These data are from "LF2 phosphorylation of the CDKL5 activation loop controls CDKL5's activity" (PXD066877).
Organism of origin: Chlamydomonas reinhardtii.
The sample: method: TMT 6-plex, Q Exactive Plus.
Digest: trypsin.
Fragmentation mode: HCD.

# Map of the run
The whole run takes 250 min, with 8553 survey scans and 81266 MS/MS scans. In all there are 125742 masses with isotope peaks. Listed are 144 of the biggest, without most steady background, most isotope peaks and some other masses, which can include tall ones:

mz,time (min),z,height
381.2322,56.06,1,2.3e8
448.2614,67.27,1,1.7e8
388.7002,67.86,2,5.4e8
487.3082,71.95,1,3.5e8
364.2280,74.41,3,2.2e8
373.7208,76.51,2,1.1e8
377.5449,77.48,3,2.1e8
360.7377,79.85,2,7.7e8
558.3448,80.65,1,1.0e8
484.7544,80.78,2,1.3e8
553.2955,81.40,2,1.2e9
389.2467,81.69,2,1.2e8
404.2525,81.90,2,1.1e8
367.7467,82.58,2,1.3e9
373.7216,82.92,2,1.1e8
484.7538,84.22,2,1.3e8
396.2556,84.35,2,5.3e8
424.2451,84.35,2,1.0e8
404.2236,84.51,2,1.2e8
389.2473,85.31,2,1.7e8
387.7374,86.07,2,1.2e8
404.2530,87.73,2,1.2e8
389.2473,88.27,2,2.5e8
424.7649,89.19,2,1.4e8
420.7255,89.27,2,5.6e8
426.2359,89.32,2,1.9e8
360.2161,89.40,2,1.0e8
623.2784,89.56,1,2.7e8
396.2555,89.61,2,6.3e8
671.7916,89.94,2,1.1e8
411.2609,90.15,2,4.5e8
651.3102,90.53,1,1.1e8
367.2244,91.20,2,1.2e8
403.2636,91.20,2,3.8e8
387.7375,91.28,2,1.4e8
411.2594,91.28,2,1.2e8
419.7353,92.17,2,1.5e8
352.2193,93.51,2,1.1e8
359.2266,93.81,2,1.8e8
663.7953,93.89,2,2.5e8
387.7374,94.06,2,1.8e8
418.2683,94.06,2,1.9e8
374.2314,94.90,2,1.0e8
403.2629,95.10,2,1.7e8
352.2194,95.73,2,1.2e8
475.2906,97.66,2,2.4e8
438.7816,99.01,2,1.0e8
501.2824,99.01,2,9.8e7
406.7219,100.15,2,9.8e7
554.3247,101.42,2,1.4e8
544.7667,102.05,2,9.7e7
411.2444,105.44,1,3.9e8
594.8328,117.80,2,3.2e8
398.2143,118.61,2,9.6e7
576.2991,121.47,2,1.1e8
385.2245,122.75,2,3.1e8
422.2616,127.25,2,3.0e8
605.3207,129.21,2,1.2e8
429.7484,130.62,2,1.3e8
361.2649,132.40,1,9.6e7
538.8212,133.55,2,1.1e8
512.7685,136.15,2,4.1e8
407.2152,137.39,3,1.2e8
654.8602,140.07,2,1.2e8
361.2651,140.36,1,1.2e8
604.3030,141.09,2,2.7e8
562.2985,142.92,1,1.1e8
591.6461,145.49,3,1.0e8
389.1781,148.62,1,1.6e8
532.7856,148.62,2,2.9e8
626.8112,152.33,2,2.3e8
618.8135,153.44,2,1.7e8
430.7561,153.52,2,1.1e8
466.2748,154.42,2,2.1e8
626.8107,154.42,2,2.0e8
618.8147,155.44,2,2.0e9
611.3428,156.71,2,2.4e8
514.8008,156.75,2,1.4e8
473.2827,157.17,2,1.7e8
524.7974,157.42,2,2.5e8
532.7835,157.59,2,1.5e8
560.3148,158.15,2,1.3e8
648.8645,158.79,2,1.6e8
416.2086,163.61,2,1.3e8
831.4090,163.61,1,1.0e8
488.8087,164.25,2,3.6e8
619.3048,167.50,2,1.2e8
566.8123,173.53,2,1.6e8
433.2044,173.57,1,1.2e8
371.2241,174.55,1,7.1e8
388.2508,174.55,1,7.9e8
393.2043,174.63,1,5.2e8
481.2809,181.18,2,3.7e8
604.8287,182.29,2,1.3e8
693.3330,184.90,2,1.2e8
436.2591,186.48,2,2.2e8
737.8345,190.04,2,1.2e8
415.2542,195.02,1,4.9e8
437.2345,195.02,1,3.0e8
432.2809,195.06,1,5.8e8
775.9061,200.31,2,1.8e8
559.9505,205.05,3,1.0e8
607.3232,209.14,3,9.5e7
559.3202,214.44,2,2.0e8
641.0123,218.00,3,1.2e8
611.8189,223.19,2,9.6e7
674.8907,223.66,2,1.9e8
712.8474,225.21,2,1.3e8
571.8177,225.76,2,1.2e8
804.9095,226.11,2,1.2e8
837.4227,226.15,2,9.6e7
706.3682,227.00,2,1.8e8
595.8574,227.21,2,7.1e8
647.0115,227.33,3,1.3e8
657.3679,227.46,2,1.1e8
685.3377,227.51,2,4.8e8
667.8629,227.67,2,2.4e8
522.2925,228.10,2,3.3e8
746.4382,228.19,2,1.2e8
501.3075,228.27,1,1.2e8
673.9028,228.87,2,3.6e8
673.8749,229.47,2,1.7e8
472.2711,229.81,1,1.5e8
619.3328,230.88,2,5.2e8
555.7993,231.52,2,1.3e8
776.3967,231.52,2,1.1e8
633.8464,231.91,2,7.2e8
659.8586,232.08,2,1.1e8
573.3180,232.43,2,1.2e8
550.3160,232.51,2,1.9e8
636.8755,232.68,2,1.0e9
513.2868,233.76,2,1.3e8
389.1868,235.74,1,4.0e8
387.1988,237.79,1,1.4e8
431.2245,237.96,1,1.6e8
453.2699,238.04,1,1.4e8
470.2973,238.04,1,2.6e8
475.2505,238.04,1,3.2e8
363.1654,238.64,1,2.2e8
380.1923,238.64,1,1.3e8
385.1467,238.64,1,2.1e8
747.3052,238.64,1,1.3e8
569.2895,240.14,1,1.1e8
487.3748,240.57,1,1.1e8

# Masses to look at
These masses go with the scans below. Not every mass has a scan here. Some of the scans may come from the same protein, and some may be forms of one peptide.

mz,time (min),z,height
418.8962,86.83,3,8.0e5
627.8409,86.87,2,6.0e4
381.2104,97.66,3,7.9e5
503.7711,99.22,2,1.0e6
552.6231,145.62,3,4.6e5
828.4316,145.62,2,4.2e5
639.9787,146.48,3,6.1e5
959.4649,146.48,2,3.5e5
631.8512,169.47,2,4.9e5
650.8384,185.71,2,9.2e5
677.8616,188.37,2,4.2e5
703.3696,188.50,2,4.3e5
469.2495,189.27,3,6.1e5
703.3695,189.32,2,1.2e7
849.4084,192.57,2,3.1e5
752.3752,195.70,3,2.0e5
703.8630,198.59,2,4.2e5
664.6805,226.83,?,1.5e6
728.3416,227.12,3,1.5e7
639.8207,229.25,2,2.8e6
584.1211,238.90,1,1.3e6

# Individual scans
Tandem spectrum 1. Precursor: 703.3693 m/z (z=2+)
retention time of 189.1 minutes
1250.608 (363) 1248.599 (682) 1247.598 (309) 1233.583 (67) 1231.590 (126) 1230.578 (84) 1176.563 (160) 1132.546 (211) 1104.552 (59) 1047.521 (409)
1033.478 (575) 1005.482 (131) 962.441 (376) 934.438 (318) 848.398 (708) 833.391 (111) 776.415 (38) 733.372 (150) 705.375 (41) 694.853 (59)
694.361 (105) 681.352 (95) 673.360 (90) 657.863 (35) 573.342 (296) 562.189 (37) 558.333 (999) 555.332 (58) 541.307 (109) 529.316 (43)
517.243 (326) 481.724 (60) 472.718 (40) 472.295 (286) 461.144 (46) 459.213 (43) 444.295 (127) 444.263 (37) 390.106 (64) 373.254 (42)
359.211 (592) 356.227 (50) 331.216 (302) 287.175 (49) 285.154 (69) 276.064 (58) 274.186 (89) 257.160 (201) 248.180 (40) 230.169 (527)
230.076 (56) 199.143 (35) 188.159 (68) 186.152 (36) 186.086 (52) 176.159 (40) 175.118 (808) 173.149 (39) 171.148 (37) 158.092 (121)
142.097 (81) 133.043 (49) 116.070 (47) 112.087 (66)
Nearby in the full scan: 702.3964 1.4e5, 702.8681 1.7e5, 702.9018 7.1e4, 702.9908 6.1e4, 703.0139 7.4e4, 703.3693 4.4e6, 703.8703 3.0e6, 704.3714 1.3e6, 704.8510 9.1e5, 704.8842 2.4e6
Matches: {"[TMT6plex]-ELTC[Carbamidomethyl]DNAVVR": "99%"}
Protein: Radial spoke protein 14 (RSP14, A8HNV0)
Peak identities: 175.118 is y1 +R | 274.186 is y2 +V | 373.254 is y3 +V | 444.295 is y4 +A | 558.333 is y5 +N | 673.360 is y6 +D | 833.391 is y7 +C[Carbamidomethyl] | 934.438 is y8 +T | 1047.521 is y9 +L | 359.211 is b1 +[TMT6plex]-E | 472.295 is b2 +L | 573.342 is b3 +T | 733.372 is b4 +C[Carbamidomethyl] | 848.398 is b5 +D | 962.441 is b6 +N | 1033.478 is b7 +A | 1132.546 is b8 +V | 158.092 is y1-NH3 | 257.160 is y2-NH3 | 356.227 is y3-NH3 | 541.307 is y5-NH3 | 459.213 is y8-NH3++ | 555.332 is b3-H2O | 331.216 is a1 | 705.375 is a4 | 1005.482 is a7 | 1104.552 is a8 | 694.361 is precursor-H2O++ | 694.853 is precursor-NH3++ | 171.148 is internal VV-CO | 186.086 is internal NA | 199.143 is internal VV | 230.076 is internal DN | 276.064 is internal C[Carbamidomethyl]D | 285.154 is internal NAV | 390.106 is internal C[Carbamidomethyl]DN | 461.144 is internal C[Carbamidomethyl]DNA | 112.087 is immonium R-NH3 | 133.043 is immonium C(cam) | 230.169 is cleaved tag

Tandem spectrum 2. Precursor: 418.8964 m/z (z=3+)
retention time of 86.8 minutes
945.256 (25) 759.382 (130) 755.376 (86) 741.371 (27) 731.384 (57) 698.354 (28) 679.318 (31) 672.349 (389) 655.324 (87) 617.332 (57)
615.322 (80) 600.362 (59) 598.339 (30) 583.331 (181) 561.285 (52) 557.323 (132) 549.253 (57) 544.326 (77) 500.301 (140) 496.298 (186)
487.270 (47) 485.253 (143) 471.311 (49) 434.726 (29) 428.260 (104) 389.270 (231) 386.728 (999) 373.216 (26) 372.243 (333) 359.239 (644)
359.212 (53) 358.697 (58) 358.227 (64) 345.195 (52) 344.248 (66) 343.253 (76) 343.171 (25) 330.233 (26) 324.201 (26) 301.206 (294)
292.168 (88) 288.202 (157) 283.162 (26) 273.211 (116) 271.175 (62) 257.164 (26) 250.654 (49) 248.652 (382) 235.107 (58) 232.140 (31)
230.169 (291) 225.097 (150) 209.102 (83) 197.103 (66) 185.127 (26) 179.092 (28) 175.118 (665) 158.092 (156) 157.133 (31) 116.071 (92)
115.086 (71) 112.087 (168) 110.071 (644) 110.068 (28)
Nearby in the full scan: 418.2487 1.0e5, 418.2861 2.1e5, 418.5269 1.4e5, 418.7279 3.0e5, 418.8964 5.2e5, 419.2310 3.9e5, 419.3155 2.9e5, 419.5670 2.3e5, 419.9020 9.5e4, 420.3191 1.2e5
Matches: {"[TMT6plex]-AAQGDSHALR": "99%"}
Protein: Uncharacterized protein (CHLRE_03g168000v5, A0A2K3DWV8)
Peak identities: 175.118 is y1 +R | 288.202 is y2 +L | 359.239 is y3 +A | 496.298 is y4 +H | 248.652 is y4++ | 583.331 is y5 +S | 292.168 is y5++ | 698.354 is y6 +D | 755.376 is y7 +G | 301.206 is b1 +[TMT6plex]-A | 372.243 is b2 +A | 500.301 is b3 +Q | 557.323 is b4 +G | 672.349 is b5 +D | 759.382 is b6 +S | 158.092 is y1-NH3 | 271.175 is y2-NH3 | 283.162 is y5-H2O++ | 655.324 is b5-NH3 | 741.371 is b6-H2O | 273.211 is a1 | 344.248 is a2 | 731.384 is a6 | 157.133 is internal AL-CO | 185.127 is internal AL | 197.103 is internal SH-CO | 209.102 is internal HA | 225.097 is internal SH | 110.071 is immonium H | 112.087 is immonium R-NH3 | 230.169 is cleaved tag

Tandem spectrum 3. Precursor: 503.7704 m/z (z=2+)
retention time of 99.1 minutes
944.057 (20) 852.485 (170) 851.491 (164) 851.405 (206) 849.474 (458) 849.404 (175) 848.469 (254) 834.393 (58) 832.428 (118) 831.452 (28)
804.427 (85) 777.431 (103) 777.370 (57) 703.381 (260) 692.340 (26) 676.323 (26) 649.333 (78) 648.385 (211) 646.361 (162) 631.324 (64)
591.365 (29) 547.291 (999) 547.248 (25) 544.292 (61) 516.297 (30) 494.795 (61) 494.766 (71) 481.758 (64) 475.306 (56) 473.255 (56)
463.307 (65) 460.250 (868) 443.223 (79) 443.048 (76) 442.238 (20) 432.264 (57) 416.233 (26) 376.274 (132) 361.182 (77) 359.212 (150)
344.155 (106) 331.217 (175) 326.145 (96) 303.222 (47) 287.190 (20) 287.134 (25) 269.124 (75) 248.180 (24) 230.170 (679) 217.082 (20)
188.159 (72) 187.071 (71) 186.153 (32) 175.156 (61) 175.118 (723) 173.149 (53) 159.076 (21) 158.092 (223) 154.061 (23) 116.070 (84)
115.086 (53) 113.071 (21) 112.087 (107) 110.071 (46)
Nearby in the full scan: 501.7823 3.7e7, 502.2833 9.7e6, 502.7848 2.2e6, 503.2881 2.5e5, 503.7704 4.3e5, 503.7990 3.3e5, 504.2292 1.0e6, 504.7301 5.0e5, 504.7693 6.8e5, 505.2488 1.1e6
Matches: {"[TMT6plex]-TTDVGER": "99%"}
Protein: Uncharacterized protein (CHLRE_03g168000v5, A0A2K3DWV8)
Peak identities: 175.118 is y1 +R | 361.182 is y3 +GE | 460.250 is y4 +V | 676.323 is y6 +TD | 331.217 is b1 +[TMT6plex]-T | 432.264 is b2 +T | 547.291 is b3 +D | 646.361 is b4 +V | 703.381 is b5 +G | 832.428 is b6 +E | 158.092 is y1-NH3 | 287.134 is y2-NH3 | 344.155 is y3-NH3 | 442.238 is y4-H2O | 443.223 is y4-NH3 | 303.222 is a1 | 804.427 is a6 | 494.766 is precursor-H2O++ | 159.076 is internal GE-CO | 187.071 is internal GE | 217.082 is internal TD | 112.087 is immonium R-NH3 | 230.170 is cleaved tag

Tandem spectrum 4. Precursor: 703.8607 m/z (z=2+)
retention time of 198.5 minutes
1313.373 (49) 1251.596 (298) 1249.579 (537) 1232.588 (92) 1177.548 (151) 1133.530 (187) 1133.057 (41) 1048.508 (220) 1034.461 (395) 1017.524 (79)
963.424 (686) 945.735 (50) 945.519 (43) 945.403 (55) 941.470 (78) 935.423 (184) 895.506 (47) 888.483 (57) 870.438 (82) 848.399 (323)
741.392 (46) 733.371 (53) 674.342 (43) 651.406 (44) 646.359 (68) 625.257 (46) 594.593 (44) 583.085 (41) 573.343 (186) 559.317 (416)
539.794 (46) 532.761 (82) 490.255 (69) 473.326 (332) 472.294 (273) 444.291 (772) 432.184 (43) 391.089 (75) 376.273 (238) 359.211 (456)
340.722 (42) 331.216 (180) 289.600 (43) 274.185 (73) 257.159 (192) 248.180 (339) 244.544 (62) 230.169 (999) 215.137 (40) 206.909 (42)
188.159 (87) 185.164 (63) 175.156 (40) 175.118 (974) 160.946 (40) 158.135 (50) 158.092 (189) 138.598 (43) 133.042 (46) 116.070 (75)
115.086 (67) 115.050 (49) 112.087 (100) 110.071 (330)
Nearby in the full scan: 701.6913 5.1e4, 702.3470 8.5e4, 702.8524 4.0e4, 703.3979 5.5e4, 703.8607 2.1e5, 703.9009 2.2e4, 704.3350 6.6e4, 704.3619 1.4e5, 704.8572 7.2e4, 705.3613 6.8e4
Against scan 1, the neutral mass is about 0.98 Da heavier. Recurring here: that scan's b1, b2, b3, b4, b5, y1, y2 and y4. Moved by the same mass: that scan's b6 to 963.424, b7 to 1034.461, b8 to 1133.530, y5 to 559.317, y6 to 674.342.
Matches: {"[TMT6plex]-ELTC[Carbamidomethyl]DN[Deamidated]AVVR": "99%"}
Protein: Radial spoke protein 14 (RSP14, A8HNV0)
Peak identities: 175.118 is y1 +R | 274.185 is y2 +V | 444.291 is y4 +AV | 559.317 is y5 +N[Deamidated] | 674.342 is y6 +D | 935.423 is y8 +TC[Carbamidomethyl] | 1048.508 is y9 +L | 359.211 is b1 +[TMT6plex]-E | 472.294 is b2 +L | 573.343 is b3 +T | 733.371 is b4 +C[Carbamidomethyl] | 848.399 is b5 +D | 963.424 is b6 +N[Deamidated] | 1034.461 is b7 +A | 1133.530 is b8 +V | 1232.588 is b9 +V | 158.092 is y1-NH3 | 257.159 is y2-NH3 | 331.216 is a1 | 215.137 is internal LT | 391.089 is internal C[Carbamidomethyl]DN[Deamidated] | 112.087 is immonium R-NH3 | 133.042 is immonium C(cam) | 230.169 is cleaved tag

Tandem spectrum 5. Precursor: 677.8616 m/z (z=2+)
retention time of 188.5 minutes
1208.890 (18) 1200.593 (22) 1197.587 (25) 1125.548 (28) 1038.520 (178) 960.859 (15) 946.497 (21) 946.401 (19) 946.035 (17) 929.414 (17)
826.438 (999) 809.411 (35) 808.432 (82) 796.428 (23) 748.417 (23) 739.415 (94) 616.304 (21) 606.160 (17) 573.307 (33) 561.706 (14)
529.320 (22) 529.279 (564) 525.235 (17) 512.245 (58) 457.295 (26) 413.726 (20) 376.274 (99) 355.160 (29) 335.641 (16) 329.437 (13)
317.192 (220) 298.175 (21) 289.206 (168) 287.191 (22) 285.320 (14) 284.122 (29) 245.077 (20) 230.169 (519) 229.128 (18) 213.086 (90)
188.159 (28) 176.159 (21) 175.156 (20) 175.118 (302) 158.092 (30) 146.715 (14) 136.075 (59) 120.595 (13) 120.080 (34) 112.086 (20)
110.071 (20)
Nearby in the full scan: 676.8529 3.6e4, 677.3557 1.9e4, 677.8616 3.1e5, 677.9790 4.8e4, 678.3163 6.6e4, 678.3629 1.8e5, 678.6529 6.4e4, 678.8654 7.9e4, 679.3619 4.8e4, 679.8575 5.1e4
Matches: {"[TMT6plex]-SPDPLSPDAAR": "98%"}
Protein: Uncharacterized protein (CHLRE_06g278253v5, A0A2K3DPA1)
Peak identities: 175.118 is y1 +R | 317.192 is y3 +AA | 616.304 is y6 +SPD | 413.726 is y8++ +PL | 529.279 is b3 +[TMT6plex]-SPD | 739.415 is b5 +PL | 826.438 is b6 +S | 1038.520 is b8 +PD | 158.092 is y1-NH3 | 229.128 is y2-NH3 | 512.245 is y5-NH3 | 809.411 is y8-NH3 | 808.432 is b6-H2O | 289.206 is a1 | 213.086 is internal PD | 284.122 is internal PDA | 298.175 is internal PLS | 355.160 is internal PDAA | 112.086 is immonium R-NH3 | 230.169 is cleaved tag

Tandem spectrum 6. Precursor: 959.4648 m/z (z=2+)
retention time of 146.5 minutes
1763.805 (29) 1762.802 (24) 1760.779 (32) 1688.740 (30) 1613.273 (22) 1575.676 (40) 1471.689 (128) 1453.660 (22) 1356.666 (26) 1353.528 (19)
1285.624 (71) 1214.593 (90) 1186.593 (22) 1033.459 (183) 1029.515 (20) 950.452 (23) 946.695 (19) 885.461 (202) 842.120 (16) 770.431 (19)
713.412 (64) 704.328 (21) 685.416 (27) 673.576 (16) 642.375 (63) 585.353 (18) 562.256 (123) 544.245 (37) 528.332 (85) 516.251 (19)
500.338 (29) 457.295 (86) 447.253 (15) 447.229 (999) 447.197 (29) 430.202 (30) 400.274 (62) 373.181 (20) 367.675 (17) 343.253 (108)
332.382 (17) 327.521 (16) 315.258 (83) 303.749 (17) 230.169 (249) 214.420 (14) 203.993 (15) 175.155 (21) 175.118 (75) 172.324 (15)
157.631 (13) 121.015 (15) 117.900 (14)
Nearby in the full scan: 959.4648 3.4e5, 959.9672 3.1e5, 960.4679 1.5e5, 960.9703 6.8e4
Matches: {"[TMT6plex]-LGGAGGAGDGSGQAAN[Deamidated]GGGTR": "99%"}
Protein: Uncharacterized protein (CHLRE_03g168000v5, A0A2K3DWV8)
Peak identities: 175.118 is y1 +R | 447.229 is y5 | 562.256 is y6 +N[Deamidated] | 704.328 is y8 +AA | 1033.459 is y12 | 1575.676 is y20 | 343.253 is b1 +[TMT6plex]-L | 400.274 is b2 +G | 457.295 is b3 +G | 528.332 is b4 +A | 585.353 is b5 +G | 642.375 is b6 +G | 713.412 is b7 +A | 770.431 is b8 +G | 885.461 is b9 +D | 1029.515 is b11 +GS | 1214.593 is b13 +GQ | 1285.624 is b14 +A | 1356.666 is b15 +A | 1471.689 is b16 +N[Deamidated] | 373.181 is y4-NH3 | 430.202 is y5-NH3 | 544.245 is y6-H2O | 315.258 is a1 | 500.338 is a4 | 685.416 is a7 | 1186.593 is a13 | 950.452 is precursor-H2O++ | 230.169 is cleaved tag

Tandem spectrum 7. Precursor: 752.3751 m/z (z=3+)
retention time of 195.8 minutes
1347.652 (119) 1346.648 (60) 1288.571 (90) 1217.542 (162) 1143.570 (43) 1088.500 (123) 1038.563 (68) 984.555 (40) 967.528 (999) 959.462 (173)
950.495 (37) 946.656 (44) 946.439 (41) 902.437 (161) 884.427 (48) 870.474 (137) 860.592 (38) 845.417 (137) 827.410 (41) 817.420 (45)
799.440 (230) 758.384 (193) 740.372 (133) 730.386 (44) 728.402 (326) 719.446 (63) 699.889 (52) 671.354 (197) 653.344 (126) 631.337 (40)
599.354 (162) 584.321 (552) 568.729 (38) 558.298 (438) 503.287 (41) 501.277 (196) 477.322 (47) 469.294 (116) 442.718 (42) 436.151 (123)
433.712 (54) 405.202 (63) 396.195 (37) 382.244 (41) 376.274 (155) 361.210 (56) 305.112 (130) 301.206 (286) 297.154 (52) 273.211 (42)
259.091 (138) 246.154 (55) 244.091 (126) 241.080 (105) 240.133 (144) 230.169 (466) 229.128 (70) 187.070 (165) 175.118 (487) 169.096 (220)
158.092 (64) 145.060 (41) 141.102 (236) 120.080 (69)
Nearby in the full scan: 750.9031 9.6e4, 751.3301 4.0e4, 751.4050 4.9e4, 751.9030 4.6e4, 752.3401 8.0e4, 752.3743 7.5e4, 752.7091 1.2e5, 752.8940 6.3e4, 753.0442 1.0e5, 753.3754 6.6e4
Matches: {"[TMT6plex]-APADSSSGGEEAPAAGLGPGTAR": "99%"}
Protein: Uncharacterized protein (CHLRE_06g278253v5, A0A2K3DPA1)
Peak identities: 175.118 is y1 +R | 246.154 is y2 +A | 501.277 is y5 +PGT | 558.298 is y6 +G | 728.402 is y8 +GL | 799.440 is y9 +A | 870.474 is y10 +A | 967.528 is y11 +P | 1038.563 is y12 +A | 301.206 is b1 +[TMT6plex]-A | 469.294 is b3 +PA | 584.321 is b4 +D | 671.354 is b5 +S | 758.384 is b6 +S | 845.417 is b7 +S | 902.437 is b8 +G | 959.462 is b9 +G | 1088.500 is b10 +E | 1217.542 is b11 +E | 1288.571 is b12 +A | 158.092 is y1-NH3 | 229.128 is y2-NH3 | 950.495 is y11-NH3 | 653.344 is b5-H2O | 740.372 is b6-H2O | 827.410 is b7-H2O | 884.427 is b8-H2O | 273.211 is a1 | 730.386 is a6 | 817.420 is a7 | 141.102 is internal PA-CO | 145.060 is internal SG | 169.096 is internal PA | 187.070 is internal AD | 240.133 is internal APA | 241.080 is internal EE-H2O | 244.091 is internal GGE | 259.091 is internal EE | 297.154 is internal PAAG | 230.169 is cleaved tag

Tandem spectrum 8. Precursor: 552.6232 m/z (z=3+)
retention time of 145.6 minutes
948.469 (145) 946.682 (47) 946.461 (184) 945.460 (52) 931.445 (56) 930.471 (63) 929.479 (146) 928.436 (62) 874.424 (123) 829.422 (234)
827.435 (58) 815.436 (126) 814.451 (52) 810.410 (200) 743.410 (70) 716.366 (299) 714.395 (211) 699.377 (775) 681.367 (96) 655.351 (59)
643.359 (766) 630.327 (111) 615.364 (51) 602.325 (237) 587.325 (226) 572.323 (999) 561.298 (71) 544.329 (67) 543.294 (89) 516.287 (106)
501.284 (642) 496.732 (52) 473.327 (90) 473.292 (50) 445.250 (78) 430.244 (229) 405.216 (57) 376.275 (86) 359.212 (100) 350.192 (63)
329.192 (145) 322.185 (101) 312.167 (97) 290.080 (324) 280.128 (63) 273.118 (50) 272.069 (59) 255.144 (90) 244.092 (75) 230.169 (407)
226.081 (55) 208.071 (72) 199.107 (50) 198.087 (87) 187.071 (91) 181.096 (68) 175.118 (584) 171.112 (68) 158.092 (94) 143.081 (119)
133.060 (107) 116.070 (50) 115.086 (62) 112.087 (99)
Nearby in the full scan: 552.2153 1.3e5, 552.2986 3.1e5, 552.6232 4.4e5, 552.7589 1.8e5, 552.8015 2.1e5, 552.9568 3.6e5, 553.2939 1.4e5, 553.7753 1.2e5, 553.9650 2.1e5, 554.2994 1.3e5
Matches: {"[TMT6plex]-EAAAAADQPTATGPR": "99%"}
Protein: DUF2237 domain-containing protein (CHLRE_15g641600v5, A0A2K3CWU8)
Peak identities: 175.118 is y1 +R | 329.192 is y3 +GP | 602.325 is y6 +TAT | 699.377 is y7 +P | 350.192 is y7++ | 827.435 is y8 +Q | 359.212 is b1 +[TMT6plex]-E | 430.244 is b2 +A | 501.284 is b3 +A | 572.323 is b4 +A | 643.359 is b5 +A | 714.395 is b6 +A | 829.422 is b7 +D | 158.092 is y1-NH3 | 255.144 is y2-NH3 | 312.167 is y3-NH3 | 681.367 is y7-H2O | 810.410 is y8-NH3 | 405.216 is y8-H2O++ | 473.292 is a3 | 544.329 is a4 | 615.364 is a5 | 115.086 is internal AA-CO | 143.081 is internal AA | 171.112 is internal PT-CO | 181.096 is internal PT-H2O | 187.071 is internal AD | 199.107 is internal PT | 244.092 is internal DQ | 112.087 is immonium R-NH3 | 230.169 is cleaved tag

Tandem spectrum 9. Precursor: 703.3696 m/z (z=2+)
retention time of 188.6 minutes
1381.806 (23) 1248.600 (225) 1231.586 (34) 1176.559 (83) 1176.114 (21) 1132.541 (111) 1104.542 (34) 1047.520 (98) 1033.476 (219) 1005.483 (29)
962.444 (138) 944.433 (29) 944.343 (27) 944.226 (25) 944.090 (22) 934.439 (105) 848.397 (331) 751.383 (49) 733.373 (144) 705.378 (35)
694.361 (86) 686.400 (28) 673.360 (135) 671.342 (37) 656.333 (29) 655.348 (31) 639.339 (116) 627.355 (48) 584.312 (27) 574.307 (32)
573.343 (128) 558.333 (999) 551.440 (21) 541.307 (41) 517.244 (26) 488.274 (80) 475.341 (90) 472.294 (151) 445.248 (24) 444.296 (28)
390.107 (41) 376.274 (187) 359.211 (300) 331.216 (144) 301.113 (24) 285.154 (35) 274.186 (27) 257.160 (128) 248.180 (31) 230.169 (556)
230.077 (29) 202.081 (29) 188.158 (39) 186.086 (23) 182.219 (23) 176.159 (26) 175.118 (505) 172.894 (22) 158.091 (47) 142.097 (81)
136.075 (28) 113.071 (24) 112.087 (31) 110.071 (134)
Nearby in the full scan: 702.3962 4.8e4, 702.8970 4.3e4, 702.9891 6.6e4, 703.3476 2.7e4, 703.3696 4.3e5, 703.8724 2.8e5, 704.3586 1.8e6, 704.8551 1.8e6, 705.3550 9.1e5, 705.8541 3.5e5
Same precursor as scan 1. The peaks in common include that scan's b7, b8, y1, y2, y5, y6, y8 and y9.
Matches: {"[TMT6plex]-ELTC[Carbamidomethyl]DNAVVR": "99%"}
Protein: Radial spoke protein 14 (RSP14, A8HNV0)
Peak identities: 175.118 is y1 +R | 274.186 is y2 +V | 558.333 is y5 +NAV | 673.360 is y6 +D | 934.439 is y8 +TC[Carbamidomethyl] | 1047.520 is y9 +L | 359.211 is b1 +[TMT6plex]-E | 472.294 is b2 +L | 573.343 is b3 +T | 733.373 is b4 +C[Carbamidomethyl] | 848.397 is b5 +D | 962.444 is b6 +N | 1033.476 is b7 +A | 1132.541 is b8 +V | 158.091 is y1-NH3 | 257.160 is y2-NH3 | 541.307 is y5-NH3 | 655.348 is y6-H2O | 656.333 is y6-NH3 | 944.433 is b6-H2O | 331.216 is a1 | 705.378 is a4 | 1005.483 is a7 | 694.361 is precursor-H2O++ | 186.086 is internal NA | 202.081 is internal DN-CO | 230.077 is internal DN | 285.154 is internal NAV | 301.113 is internal DNA | 390.107 is internal C[Carbamidomethyl]DN | 112.087 is immonium R-NH3 | 230.169 is cleaved tag

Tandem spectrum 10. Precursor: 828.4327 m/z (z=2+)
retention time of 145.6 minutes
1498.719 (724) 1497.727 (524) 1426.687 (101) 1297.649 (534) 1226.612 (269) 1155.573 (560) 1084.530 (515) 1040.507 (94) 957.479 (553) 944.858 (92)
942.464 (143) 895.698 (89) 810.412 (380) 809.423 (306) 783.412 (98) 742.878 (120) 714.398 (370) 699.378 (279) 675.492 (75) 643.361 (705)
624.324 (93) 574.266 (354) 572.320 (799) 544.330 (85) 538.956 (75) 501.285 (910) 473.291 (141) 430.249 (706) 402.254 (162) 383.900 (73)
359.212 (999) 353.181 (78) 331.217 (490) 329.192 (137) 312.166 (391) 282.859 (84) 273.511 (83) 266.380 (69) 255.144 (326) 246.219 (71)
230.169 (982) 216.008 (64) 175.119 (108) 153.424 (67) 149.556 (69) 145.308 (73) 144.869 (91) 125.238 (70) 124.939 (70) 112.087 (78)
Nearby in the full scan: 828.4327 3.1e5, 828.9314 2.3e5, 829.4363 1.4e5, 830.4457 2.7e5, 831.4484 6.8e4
Same neutral mass as scan 8, in a different charge state and at about the same time. Shared peaks include scan 8's b2, b3, b4, b5, b6, y1, y3 and y7.
Matches: {"[TMT6plex]-EAAAAADQPTATGPR": "99%"}
Protein: DUF2237 domain-containing protein (CHLRE_15g641600v5, A0A2K3CWU8)
Peak identities: 175.119 is y1 +R | 329.192 is y3 +GP | 699.378 is y7 | 942.464 is y9 +DQ | 1084.530 is y11 +AA | 1297.649 is y14 +AAA | 359.212 is b1 +[TMT6plex]-E | 430.249 is b2 +A | 501.285 is b3 +A | 572.320 is b4 +A | 643.361 is b5 +A | 714.398 is b6 +A | 957.479 is b8 +DQ | 1155.573 is b10 +PT | 1226.612 is b11 +A | 255.144 is y2-NH3 | 312.166 is y3-NH3 | 809.423 is y8-H2O | 810.412 is y8-NH3 | 331.217 is a1 | 402.254 is a2 | 473.291 is a3 | 544.330 is a4 | 112.087 is immonium R-NH3 | 230.169 is cleaved tag

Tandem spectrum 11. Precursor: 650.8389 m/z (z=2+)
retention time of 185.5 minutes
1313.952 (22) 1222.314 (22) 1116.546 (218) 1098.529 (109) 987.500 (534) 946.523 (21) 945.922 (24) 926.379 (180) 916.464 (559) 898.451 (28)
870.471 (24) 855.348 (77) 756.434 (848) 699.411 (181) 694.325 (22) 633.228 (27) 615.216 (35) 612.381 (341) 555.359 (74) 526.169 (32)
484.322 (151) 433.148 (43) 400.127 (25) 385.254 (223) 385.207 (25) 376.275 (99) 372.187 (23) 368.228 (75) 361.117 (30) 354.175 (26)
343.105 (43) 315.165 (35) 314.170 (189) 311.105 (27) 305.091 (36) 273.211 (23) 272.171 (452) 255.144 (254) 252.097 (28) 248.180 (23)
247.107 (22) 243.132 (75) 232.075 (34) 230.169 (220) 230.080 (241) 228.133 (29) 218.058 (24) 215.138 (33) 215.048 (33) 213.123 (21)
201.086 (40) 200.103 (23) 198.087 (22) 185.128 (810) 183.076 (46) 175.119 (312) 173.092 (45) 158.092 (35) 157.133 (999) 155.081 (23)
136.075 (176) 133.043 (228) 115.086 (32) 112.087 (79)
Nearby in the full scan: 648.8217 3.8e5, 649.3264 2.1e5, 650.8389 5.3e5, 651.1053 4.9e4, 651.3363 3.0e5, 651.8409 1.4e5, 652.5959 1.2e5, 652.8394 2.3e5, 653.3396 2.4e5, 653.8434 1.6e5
Matches: {"ALEAC[Carbamidomethyl]GSGAVLPR": "99%"}
Protein: Radial spoke protein 14 (RSP14, A8HNV0)
Peak identities: 175.119 is y1 +R | 272.171 is y2 +P | 385.254 is y3 +L | 484.322 is y4 +V | 555.359 is y5 +A | 612.381 is y6 +G | 699.411 is y7 +S | 756.434 is y8 +G | 916.464 is y9 +C[Carbamidomethyl] | 987.500 is y10 +A | 1116.546 is y11 +E | 185.128 is b2 +AL | 314.170 is b3 +E | 385.207 is b4 +A | 158.092 is y1-NH3 | 255.144 is y2-NH3 | 368.228 is y3-NH3 | 898.451 is y9-H2O | 1098.529 is y11-H2O | 157.133 is a2 | 173.092 is internal EA-CO | 183.076 is internal EA-H2O | 201.086 is internal EA | 215.138 is internal LE-CO | 218.058 is internal C[Carbamidomethyl]G | 228.133 is internal GAV | 232.075 is internal AC[Carbamidomethyl] | 243.132 is internal LE | 305.091 is internal C[Carbamidomethyl]GS | 315.165 is internal SGAV | 343.105 is internal EAC[Carbamidomethyl]-H2O | 361.117 is internal EAC[Carbamidomethyl] | 112.087 is immonium R-NH3 | 133.043 is immonium C(cam)

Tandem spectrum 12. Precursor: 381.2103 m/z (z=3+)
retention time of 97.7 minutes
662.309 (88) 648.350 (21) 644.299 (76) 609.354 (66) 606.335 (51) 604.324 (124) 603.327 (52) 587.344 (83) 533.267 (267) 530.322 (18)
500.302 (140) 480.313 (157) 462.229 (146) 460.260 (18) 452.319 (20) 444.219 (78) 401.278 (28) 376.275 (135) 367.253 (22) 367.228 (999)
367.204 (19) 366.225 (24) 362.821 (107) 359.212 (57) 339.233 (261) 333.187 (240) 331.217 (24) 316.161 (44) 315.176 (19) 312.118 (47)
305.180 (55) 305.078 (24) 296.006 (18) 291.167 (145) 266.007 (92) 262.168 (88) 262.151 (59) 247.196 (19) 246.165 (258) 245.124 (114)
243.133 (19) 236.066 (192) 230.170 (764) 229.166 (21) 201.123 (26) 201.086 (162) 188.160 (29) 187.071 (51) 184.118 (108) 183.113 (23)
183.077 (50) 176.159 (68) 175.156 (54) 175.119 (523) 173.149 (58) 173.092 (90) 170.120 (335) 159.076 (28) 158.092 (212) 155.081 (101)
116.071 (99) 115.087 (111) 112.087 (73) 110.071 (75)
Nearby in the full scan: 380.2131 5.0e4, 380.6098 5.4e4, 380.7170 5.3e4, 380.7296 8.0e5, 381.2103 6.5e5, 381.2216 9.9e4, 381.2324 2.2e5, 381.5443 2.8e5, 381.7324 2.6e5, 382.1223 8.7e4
Matches: {"[TMT6plex]-HLEAEASR": "99%"}
Protein: Uncharacterized protein (CHLRE_06g278253v5, A0A2K3DPA1)
Peak identities: 175.119 is y1 +R | 262.151 is y2 +S | 333.187 is y3 +A | 462.229 is y4 +E | 533.267 is y5 +A | 662.309 is y6 +E | 367.228 is b1 +[TMT6plex]-H | 184.118 is b1++ | 480.313 is b2 +L | 609.354 is b3 +E | 305.180 is b3++ | 158.092 is y1-NH3 | 245.124 is y2-NH3 | 315.176 is y3-H2O | 316.161 is y3-NH3 | 444.219 is y4-H2O | 644.299 is y6-H2O | 339.233 is a1 | 452.319 is a2 | 159.076 is internal AS | 173.092 is internal EA-CO | 183.077 is internal EA-H2O | 201.086 is internal EA | 243.133 is internal LE | 110.071 is immonium H | 112.087 is immonium R-NH3 | 230.170 is cleaved tag

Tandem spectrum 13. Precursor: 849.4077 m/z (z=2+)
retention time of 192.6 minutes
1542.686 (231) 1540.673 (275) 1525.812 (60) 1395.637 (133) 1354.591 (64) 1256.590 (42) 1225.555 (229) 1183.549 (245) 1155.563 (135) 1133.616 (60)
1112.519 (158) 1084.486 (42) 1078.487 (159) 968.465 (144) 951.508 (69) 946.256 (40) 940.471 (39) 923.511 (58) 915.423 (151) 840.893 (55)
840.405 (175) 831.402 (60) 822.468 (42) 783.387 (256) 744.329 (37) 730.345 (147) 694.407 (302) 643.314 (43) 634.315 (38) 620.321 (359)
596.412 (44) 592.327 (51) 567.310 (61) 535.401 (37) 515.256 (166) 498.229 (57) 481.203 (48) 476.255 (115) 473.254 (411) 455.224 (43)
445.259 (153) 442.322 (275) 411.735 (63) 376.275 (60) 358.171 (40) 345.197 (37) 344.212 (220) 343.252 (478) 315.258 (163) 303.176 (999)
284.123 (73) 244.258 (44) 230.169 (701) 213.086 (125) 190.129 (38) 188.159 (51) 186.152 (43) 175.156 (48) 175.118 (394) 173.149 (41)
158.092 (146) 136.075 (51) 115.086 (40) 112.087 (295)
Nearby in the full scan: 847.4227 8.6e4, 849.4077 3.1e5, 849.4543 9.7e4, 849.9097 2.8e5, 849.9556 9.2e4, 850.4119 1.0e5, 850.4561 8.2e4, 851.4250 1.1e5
Matches: {"[TMT6plex]-NEFYGQSGAPDAGR": "99%"}
Protein: Uncharacterized protein (CHLRE_03g168000v5, A0A2K3DWV8)
Peak identities: 175.118 is y1 +R | 303.176 is y3 +AG | 515.256 is y5 +PD | 643.314 is y7 +GA | 730.345 is y8 +S | 915.423 is y10 +GQ | 1078.487 is y11 +Y | 1225.555 is y12 +F | 1354.591 is y13 +E | 344.212 is b1 +[TMT6plex]-N | 473.254 is b2 +E | 620.321 is b3 +F | 783.387 is b4 +Y | 840.405 is b5 +G | 968.465 is b6 +Q | 1112.519 is b8 +SG | 1183.549 is b9 +A | 1395.637 is b11 +PD | 158.092 is y1-NH3 | 498.229 is y5-NH3 | 445.259 is a2 | 592.327 is a3 | 940.471 is a6 | 1155.563 is a9 | 840.893 is precursor-NH3++ | 213.086 is internal PD | 284.123 is internal APD | 112.087 is immonium R-NH3 | 136.075 is immonium Y | 230.169 is cleaved tag

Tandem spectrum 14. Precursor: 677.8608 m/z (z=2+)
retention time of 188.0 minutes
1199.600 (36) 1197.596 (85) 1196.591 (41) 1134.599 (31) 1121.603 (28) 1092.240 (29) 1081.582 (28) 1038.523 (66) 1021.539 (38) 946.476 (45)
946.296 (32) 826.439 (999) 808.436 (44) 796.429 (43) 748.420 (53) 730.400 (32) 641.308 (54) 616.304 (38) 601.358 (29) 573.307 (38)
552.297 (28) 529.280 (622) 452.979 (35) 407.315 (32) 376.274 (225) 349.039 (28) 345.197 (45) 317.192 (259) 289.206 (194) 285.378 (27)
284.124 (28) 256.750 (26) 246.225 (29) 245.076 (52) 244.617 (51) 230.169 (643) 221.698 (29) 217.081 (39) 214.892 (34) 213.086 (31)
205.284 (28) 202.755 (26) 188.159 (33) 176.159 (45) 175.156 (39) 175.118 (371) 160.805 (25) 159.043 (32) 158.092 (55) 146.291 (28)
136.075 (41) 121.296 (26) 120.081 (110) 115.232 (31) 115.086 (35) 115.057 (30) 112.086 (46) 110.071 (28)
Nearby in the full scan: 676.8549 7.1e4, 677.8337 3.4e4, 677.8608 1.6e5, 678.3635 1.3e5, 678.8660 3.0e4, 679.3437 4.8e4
The same precursor as scan 5. Shared peaks include that scan's b3, b6, b8, y1, y3 and y6.
Matches: {"[TMT6plex]-SPDPLSPDAAR": "80%"}
Protein: Uncharacterized protein (CHLRE_06g278253v5, A0A2K3DPA1), if the peptide is right
Peak identities: 175.118 is y1 +R | 317.192 is y3 +AA | 616.304 is y6 +SPD | 529.280 is b3 +[TMT6plex]-SPD | 826.439 is b6 +PLS | 1038.523 is b8 +PD | 158.092 is y1-NH3 | 808.436 is b6-H2O | 289.206 is a1 | 213.086 is internal PD | 284.124 is internal PDA | 112.086 is immonium R-NH3 | 230.169 is cleaved tag

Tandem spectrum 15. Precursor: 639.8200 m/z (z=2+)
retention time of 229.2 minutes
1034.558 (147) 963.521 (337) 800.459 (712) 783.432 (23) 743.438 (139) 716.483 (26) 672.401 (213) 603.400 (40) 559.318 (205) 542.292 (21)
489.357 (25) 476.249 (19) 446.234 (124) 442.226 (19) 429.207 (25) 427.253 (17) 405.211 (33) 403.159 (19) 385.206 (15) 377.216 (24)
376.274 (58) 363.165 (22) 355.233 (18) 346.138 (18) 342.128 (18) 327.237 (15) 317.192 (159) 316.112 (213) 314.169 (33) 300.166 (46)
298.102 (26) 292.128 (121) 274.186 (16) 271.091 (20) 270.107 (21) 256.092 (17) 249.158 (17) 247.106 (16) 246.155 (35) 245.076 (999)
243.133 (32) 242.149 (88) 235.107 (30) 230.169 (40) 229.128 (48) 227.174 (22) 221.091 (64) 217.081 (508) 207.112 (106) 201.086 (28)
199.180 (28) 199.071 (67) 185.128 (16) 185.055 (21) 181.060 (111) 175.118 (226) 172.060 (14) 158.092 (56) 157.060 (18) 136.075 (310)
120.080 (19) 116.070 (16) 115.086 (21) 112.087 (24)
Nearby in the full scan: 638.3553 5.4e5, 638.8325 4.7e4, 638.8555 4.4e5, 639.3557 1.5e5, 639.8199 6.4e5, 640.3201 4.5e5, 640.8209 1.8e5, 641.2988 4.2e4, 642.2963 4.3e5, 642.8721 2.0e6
Matches: {"DEAYGALIEAAR": "99%"}
Protein: Radial spoke protein 14 (RSP14, A8HNV0)
Peak identities: 175.118 is y1 +R | 246.155 is y2 +A | 317.192 is y3 +A | 446.234 is y4 +E | 559.318 is y5 +I | 672.401 is y6 +L | 743.438 is y7 +A | 800.459 is y8 +G | 963.521 is y9 +Y | 1034.558 is y10 +A | 245.076 is b2 +DE | 316.112 is b3 +A | 158.092 is y1-NH3 | 229.128 is y2-NH3 | 300.166 is y3-NH3 | 429.207 is y4-NH3 | 542.292 is y5-NH3 | 783.432 is y8-NH3 | 298.102 is b3-H2O | 217.081 is a2 | 185.128 is internal AL | 199.180 is internal LI-CO | 201.086 is internal EA | 207.112 is internal AY-CO | 221.091 is internal YG | 227.174 is internal LI | 235.107 is internal AY | 242.149 is internal GAL | 243.133 is internal IE | 292.128 is internal AYG | 314.169 is internal IEA | 355.233 is internal GALI | 363.165 is internal AYGA | 385.206 is internal IEAA | 405.211 is internal YGAL | 427.253 is internal ALIE | 112.087 is immonium R-NH3 | 136.075 is immonium Y

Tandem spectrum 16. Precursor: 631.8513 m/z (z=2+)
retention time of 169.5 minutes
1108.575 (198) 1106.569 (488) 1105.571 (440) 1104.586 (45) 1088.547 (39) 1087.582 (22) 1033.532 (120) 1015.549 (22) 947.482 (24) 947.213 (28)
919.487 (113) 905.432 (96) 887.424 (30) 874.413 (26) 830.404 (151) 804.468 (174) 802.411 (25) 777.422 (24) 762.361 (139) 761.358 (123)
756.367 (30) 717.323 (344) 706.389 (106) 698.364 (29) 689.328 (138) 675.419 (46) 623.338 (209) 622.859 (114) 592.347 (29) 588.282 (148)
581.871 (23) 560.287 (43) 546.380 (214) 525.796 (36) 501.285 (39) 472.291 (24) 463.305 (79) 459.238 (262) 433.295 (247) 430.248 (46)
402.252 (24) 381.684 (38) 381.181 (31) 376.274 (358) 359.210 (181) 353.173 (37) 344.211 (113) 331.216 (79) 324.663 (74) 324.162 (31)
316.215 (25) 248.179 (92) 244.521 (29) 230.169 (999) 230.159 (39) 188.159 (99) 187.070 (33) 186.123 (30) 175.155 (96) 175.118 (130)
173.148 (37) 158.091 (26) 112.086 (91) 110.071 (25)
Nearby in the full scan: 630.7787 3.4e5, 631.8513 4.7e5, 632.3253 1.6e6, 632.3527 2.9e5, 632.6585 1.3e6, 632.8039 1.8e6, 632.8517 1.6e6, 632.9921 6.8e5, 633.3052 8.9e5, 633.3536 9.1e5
Matches: {"[TMT6plex]-NDEELGK[TMT6plex]": "99%"}
Protein: Histone H2A (H2A-II, P50567)
Peak identities: 376.274 is y1 +K[TMT6plex] | 433.295 is y2 +G | 546.380 is y3 +L | 675.419 is y4 +E | 804.468 is y5 +E | 919.487 is y6 +D | 344.211 is b1 +[TMT6plex]-N | 459.238 is b2 +D | 588.282 is b3 +E | 717.323 is b4 +E | 830.404 is b5 +L | 887.424 is b6 +G | 316.215 is a1 | 560.287 is a3 | 689.328 is a4 | 802.411 is a5 | 623.338 is precursor-NH3++ | 230.169 is cleaved tag
Likely also present: [TMT6plex]-EAAM[Oxidation]GGVEGAAGGESK[TMT6plex]/3 at m/z 632.32, with 430.248 is b2 | 463.305 is y2 | 501.285 is b3 | 592.347 is y3 | 706.389 is y5 | 762.361 is b6 | 777.422 is y6

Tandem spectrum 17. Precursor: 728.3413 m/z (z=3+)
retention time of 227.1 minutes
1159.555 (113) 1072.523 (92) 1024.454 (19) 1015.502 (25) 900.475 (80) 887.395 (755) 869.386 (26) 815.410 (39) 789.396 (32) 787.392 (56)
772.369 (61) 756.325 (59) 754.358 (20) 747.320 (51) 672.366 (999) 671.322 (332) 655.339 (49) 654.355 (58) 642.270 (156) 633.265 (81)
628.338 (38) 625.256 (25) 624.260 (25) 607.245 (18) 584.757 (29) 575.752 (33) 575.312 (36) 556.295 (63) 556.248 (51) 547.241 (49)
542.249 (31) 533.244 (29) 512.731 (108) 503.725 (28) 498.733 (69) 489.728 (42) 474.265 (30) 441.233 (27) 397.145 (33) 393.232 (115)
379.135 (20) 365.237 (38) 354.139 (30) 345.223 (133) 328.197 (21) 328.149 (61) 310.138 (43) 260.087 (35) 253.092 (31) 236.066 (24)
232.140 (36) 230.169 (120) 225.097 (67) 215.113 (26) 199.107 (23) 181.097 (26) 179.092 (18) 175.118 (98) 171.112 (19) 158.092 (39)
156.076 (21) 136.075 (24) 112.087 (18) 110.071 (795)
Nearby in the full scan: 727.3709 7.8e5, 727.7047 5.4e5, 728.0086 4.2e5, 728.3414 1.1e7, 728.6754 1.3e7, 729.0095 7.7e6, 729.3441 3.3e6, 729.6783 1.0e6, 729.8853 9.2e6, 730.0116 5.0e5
Matches: {"[TMT6plex]-YYDTDHSGDLDPTELGR": "99%"}
Protein: EF-hand domain-containing protein (CHLRE_16g693204v5, A0A2K3CSE6)
Peak identities: 175.118 is y1 +R | 232.140 is y2 +G | 345.223 is y3 +L | 474.265 is y4 +E | 575.312 is y5 +T | 672.366 is y6 +P | 787.392 is y7 +D | 900.475 is y8 +L | 1015.502 is y9 +D | 1072.523 is y10 +G | 1159.555 is y11 +S | 393.232 is b1 +[TMT6plex]-Y | 556.295 is b2 +Y | 671.322 is b3 +D | 772.369 is b4 +T | 887.395 is b5 +D | 1024.454 is b6 +H | 512.731 is b6++ | 556.248 is b7++ +S | 584.757 is b8++ +G | 642.270 is b9++ +D | 756.325 is b11++ +LD | 158.092 is y1-NH3 | 215.113 is y2-NH3 | 328.197 is y3-NH3 | 654.355 is y6-H2O | 655.339 is y6-NH3 | 754.358 is b4-H2O | 869.386 is b5-H2O | 503.725 is b6-H2O++ | 547.241 is b7-H2O++ | 575.752 is b8-H2O++ | 633.265 is b9-H2O++ | 747.320 is b11-H2O++ | 365.237 is a1 | 171.112 is internal LG | 181.097 is internal PT-H2O | 199.107 is internal PT | 225.097 is internal HS | 253.092 is internal DH | 260.087 is internal SGD | 310.138 is internal PTE-H2O | 328.149 is internal PTE | 354.139 is internal TDH | 397.145 is internal DHSG | 441.233 is internal PTEL | 110.071 is immonium H | 112.087 is immonium R-NH3 | 136.075 is immonium Y | 230.169 is cleaved tag

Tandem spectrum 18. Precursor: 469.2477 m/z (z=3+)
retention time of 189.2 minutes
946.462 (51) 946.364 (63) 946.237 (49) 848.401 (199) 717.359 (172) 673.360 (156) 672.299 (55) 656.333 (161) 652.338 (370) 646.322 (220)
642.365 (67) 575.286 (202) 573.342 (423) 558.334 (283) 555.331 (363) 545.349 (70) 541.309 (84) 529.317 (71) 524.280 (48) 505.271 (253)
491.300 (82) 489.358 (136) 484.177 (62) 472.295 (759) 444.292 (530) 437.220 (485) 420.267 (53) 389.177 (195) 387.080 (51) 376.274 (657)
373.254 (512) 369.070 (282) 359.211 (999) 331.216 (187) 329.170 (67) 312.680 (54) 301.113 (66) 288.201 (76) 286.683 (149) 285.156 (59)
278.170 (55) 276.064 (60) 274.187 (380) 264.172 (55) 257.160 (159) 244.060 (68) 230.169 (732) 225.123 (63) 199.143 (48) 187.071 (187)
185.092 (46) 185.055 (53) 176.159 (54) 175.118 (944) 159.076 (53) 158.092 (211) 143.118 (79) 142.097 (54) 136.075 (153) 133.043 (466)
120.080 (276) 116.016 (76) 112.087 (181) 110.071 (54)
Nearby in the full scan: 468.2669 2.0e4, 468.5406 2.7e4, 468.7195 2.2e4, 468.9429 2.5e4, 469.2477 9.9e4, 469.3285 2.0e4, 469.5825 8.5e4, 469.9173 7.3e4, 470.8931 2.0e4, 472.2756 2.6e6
Same neutral mass as scan 1, at another charge and at about the same time. Recurring here: that scan's b3, b5, y1, y2, y3, y4, y5 and y6.
Matches: {"[TMT6plex]-ELTC[Carbamidomethyl]DNAVVR": "99%"}
Protein: Radial spoke protein 14 (RSP14, A8HNV0)
Peak identities: 175.118 is y1 +R | 274.187 is y2 +V | 373.254 is y3 +V | 444.292 is y4 +A | 558.334 is y5 +N | 673.360 is y6 +D | 359.211 is b1 +[TMT6plex]-E | 472.295 is b2 +L | 573.342 is b3 +T | 848.401 is b5 +C[Carbamidomethyl]D | 158.092 is y1-NH3 | 257.160 is y2-NH3 | 541.309 is y5-NH3 | 656.333 is y6-NH3 | 555.331 is b3-H2O | 331.216 is a1 | 545.349 is a3 | 199.143 is internal VV | 276.064 is internal C[Carbamidomethyl]D | 285.156 is internal NAV | 301.113 is internal DNA | 112.087 is immonium R-NH3 | 133.043 is immonium C(cam) | 230.169 is cleaved tag

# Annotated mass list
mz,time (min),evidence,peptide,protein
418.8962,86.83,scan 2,[TMT6plex]-AAQGDSHALR,Uncharacterized protein (A0A2K3DWV8)
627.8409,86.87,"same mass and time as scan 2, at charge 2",[TMT6plex]-AAQGDSHALR,Uncharacterized protein (A0A2K3DWV8)
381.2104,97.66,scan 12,[TMT6plex]-HLEAEASR,Uncharacterized protein (A0A2K3DPA1)
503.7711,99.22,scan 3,[TMT6plex]-TTDVGER,Uncharacterized protein (A0A2K3DWV8)
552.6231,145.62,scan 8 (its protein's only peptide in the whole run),[TMT6plex]-EAAAAADQPTATGPR,DUF2237 domain-containing protein (A0A2K3CWU8) (rests on one peptide)
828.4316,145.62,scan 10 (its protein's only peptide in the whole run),[TMT6plex]-EAAAAADQPTATGPR,DUF2237 domain-containing protein (A0A2K3CWU8) (rests on one peptide)
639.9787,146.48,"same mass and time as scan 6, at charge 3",[TMT6plex]-LGGAGGAGDGSGQAAN[Deamidated]GGGTR,Uncharacterized protein (A0A2K3DWV8)
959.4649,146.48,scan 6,[TMT6plex]-LGGAGGAGDGSGQAAN[Deamidated]GGGTR,Uncharacterized protein (A0A2K3DWV8)
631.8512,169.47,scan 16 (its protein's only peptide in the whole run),[TMT6plex]-NDEELGK[TMT6plex],H2A-II (rests on one peptide)
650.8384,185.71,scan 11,ALEAC[Carbamidomethyl]GSGAVLPR,RSP14
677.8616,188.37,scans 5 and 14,[TMT6plex]-SPDPLSPDAAR,Uncharacterized protein (A0A2K3DPA1)
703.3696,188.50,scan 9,[TMT6plex]-ELTC[Carbamidomethyl]DNAVVR,RSP14
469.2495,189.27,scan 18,[TMT6plex]-ELTC[Carbamidomethyl]DNAVVR,RSP14
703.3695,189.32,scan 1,[TMT6plex]-ELTC[Carbamidomethyl]DNAVVR,RSP14
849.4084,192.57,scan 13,[TMT6plex]-NEFYGQSGAPDAGR,Uncharacterized protein (A0A2K3DWV8)
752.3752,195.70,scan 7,[TMT6plex]-APADSSSGGEEAPAAGLGPGTAR,Uncharacterized protein (A0A2K3DPA1)
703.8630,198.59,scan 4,[TMT6plex]-ELTC[Carbamidomethyl]DN[Deamidated]AVVR,RSP14
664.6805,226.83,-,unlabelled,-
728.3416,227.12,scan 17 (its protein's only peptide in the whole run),[TMT6plex]-YYDTDHSGDLDPTELGR,EF-hand domain-containing protein (A0A2K3CSE6) (rests on one peptide)
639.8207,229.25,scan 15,DEAYGALIEAAR,RSP14
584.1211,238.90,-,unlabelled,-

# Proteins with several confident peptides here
- Scans 1, 4, 9, 11, 15 and 18: 3 peptides of Radial spoke protein 14 (RSP14, A8HNV0). These scans cover residues 46-55, 139-150 and 157-169 of its 387 residues.
- Scans 2, 3, 6 and 13: 4 peptides of Uncharacterized protein (CHLRE_03g168000v5, A0A2K3DWV8). These scans cover residues 22-35, 73-82, 145-165 and 188-194 of its 956 residues.
- Scans 5, 7 and 12: 3 peptides of Uncharacterized protein (CHLRE_06g278253v5, A0A2K3DPA1). These scans cover residues 267-274, 454-476 and 506-516 of its 1403 residues. Scan 14 may belong here too.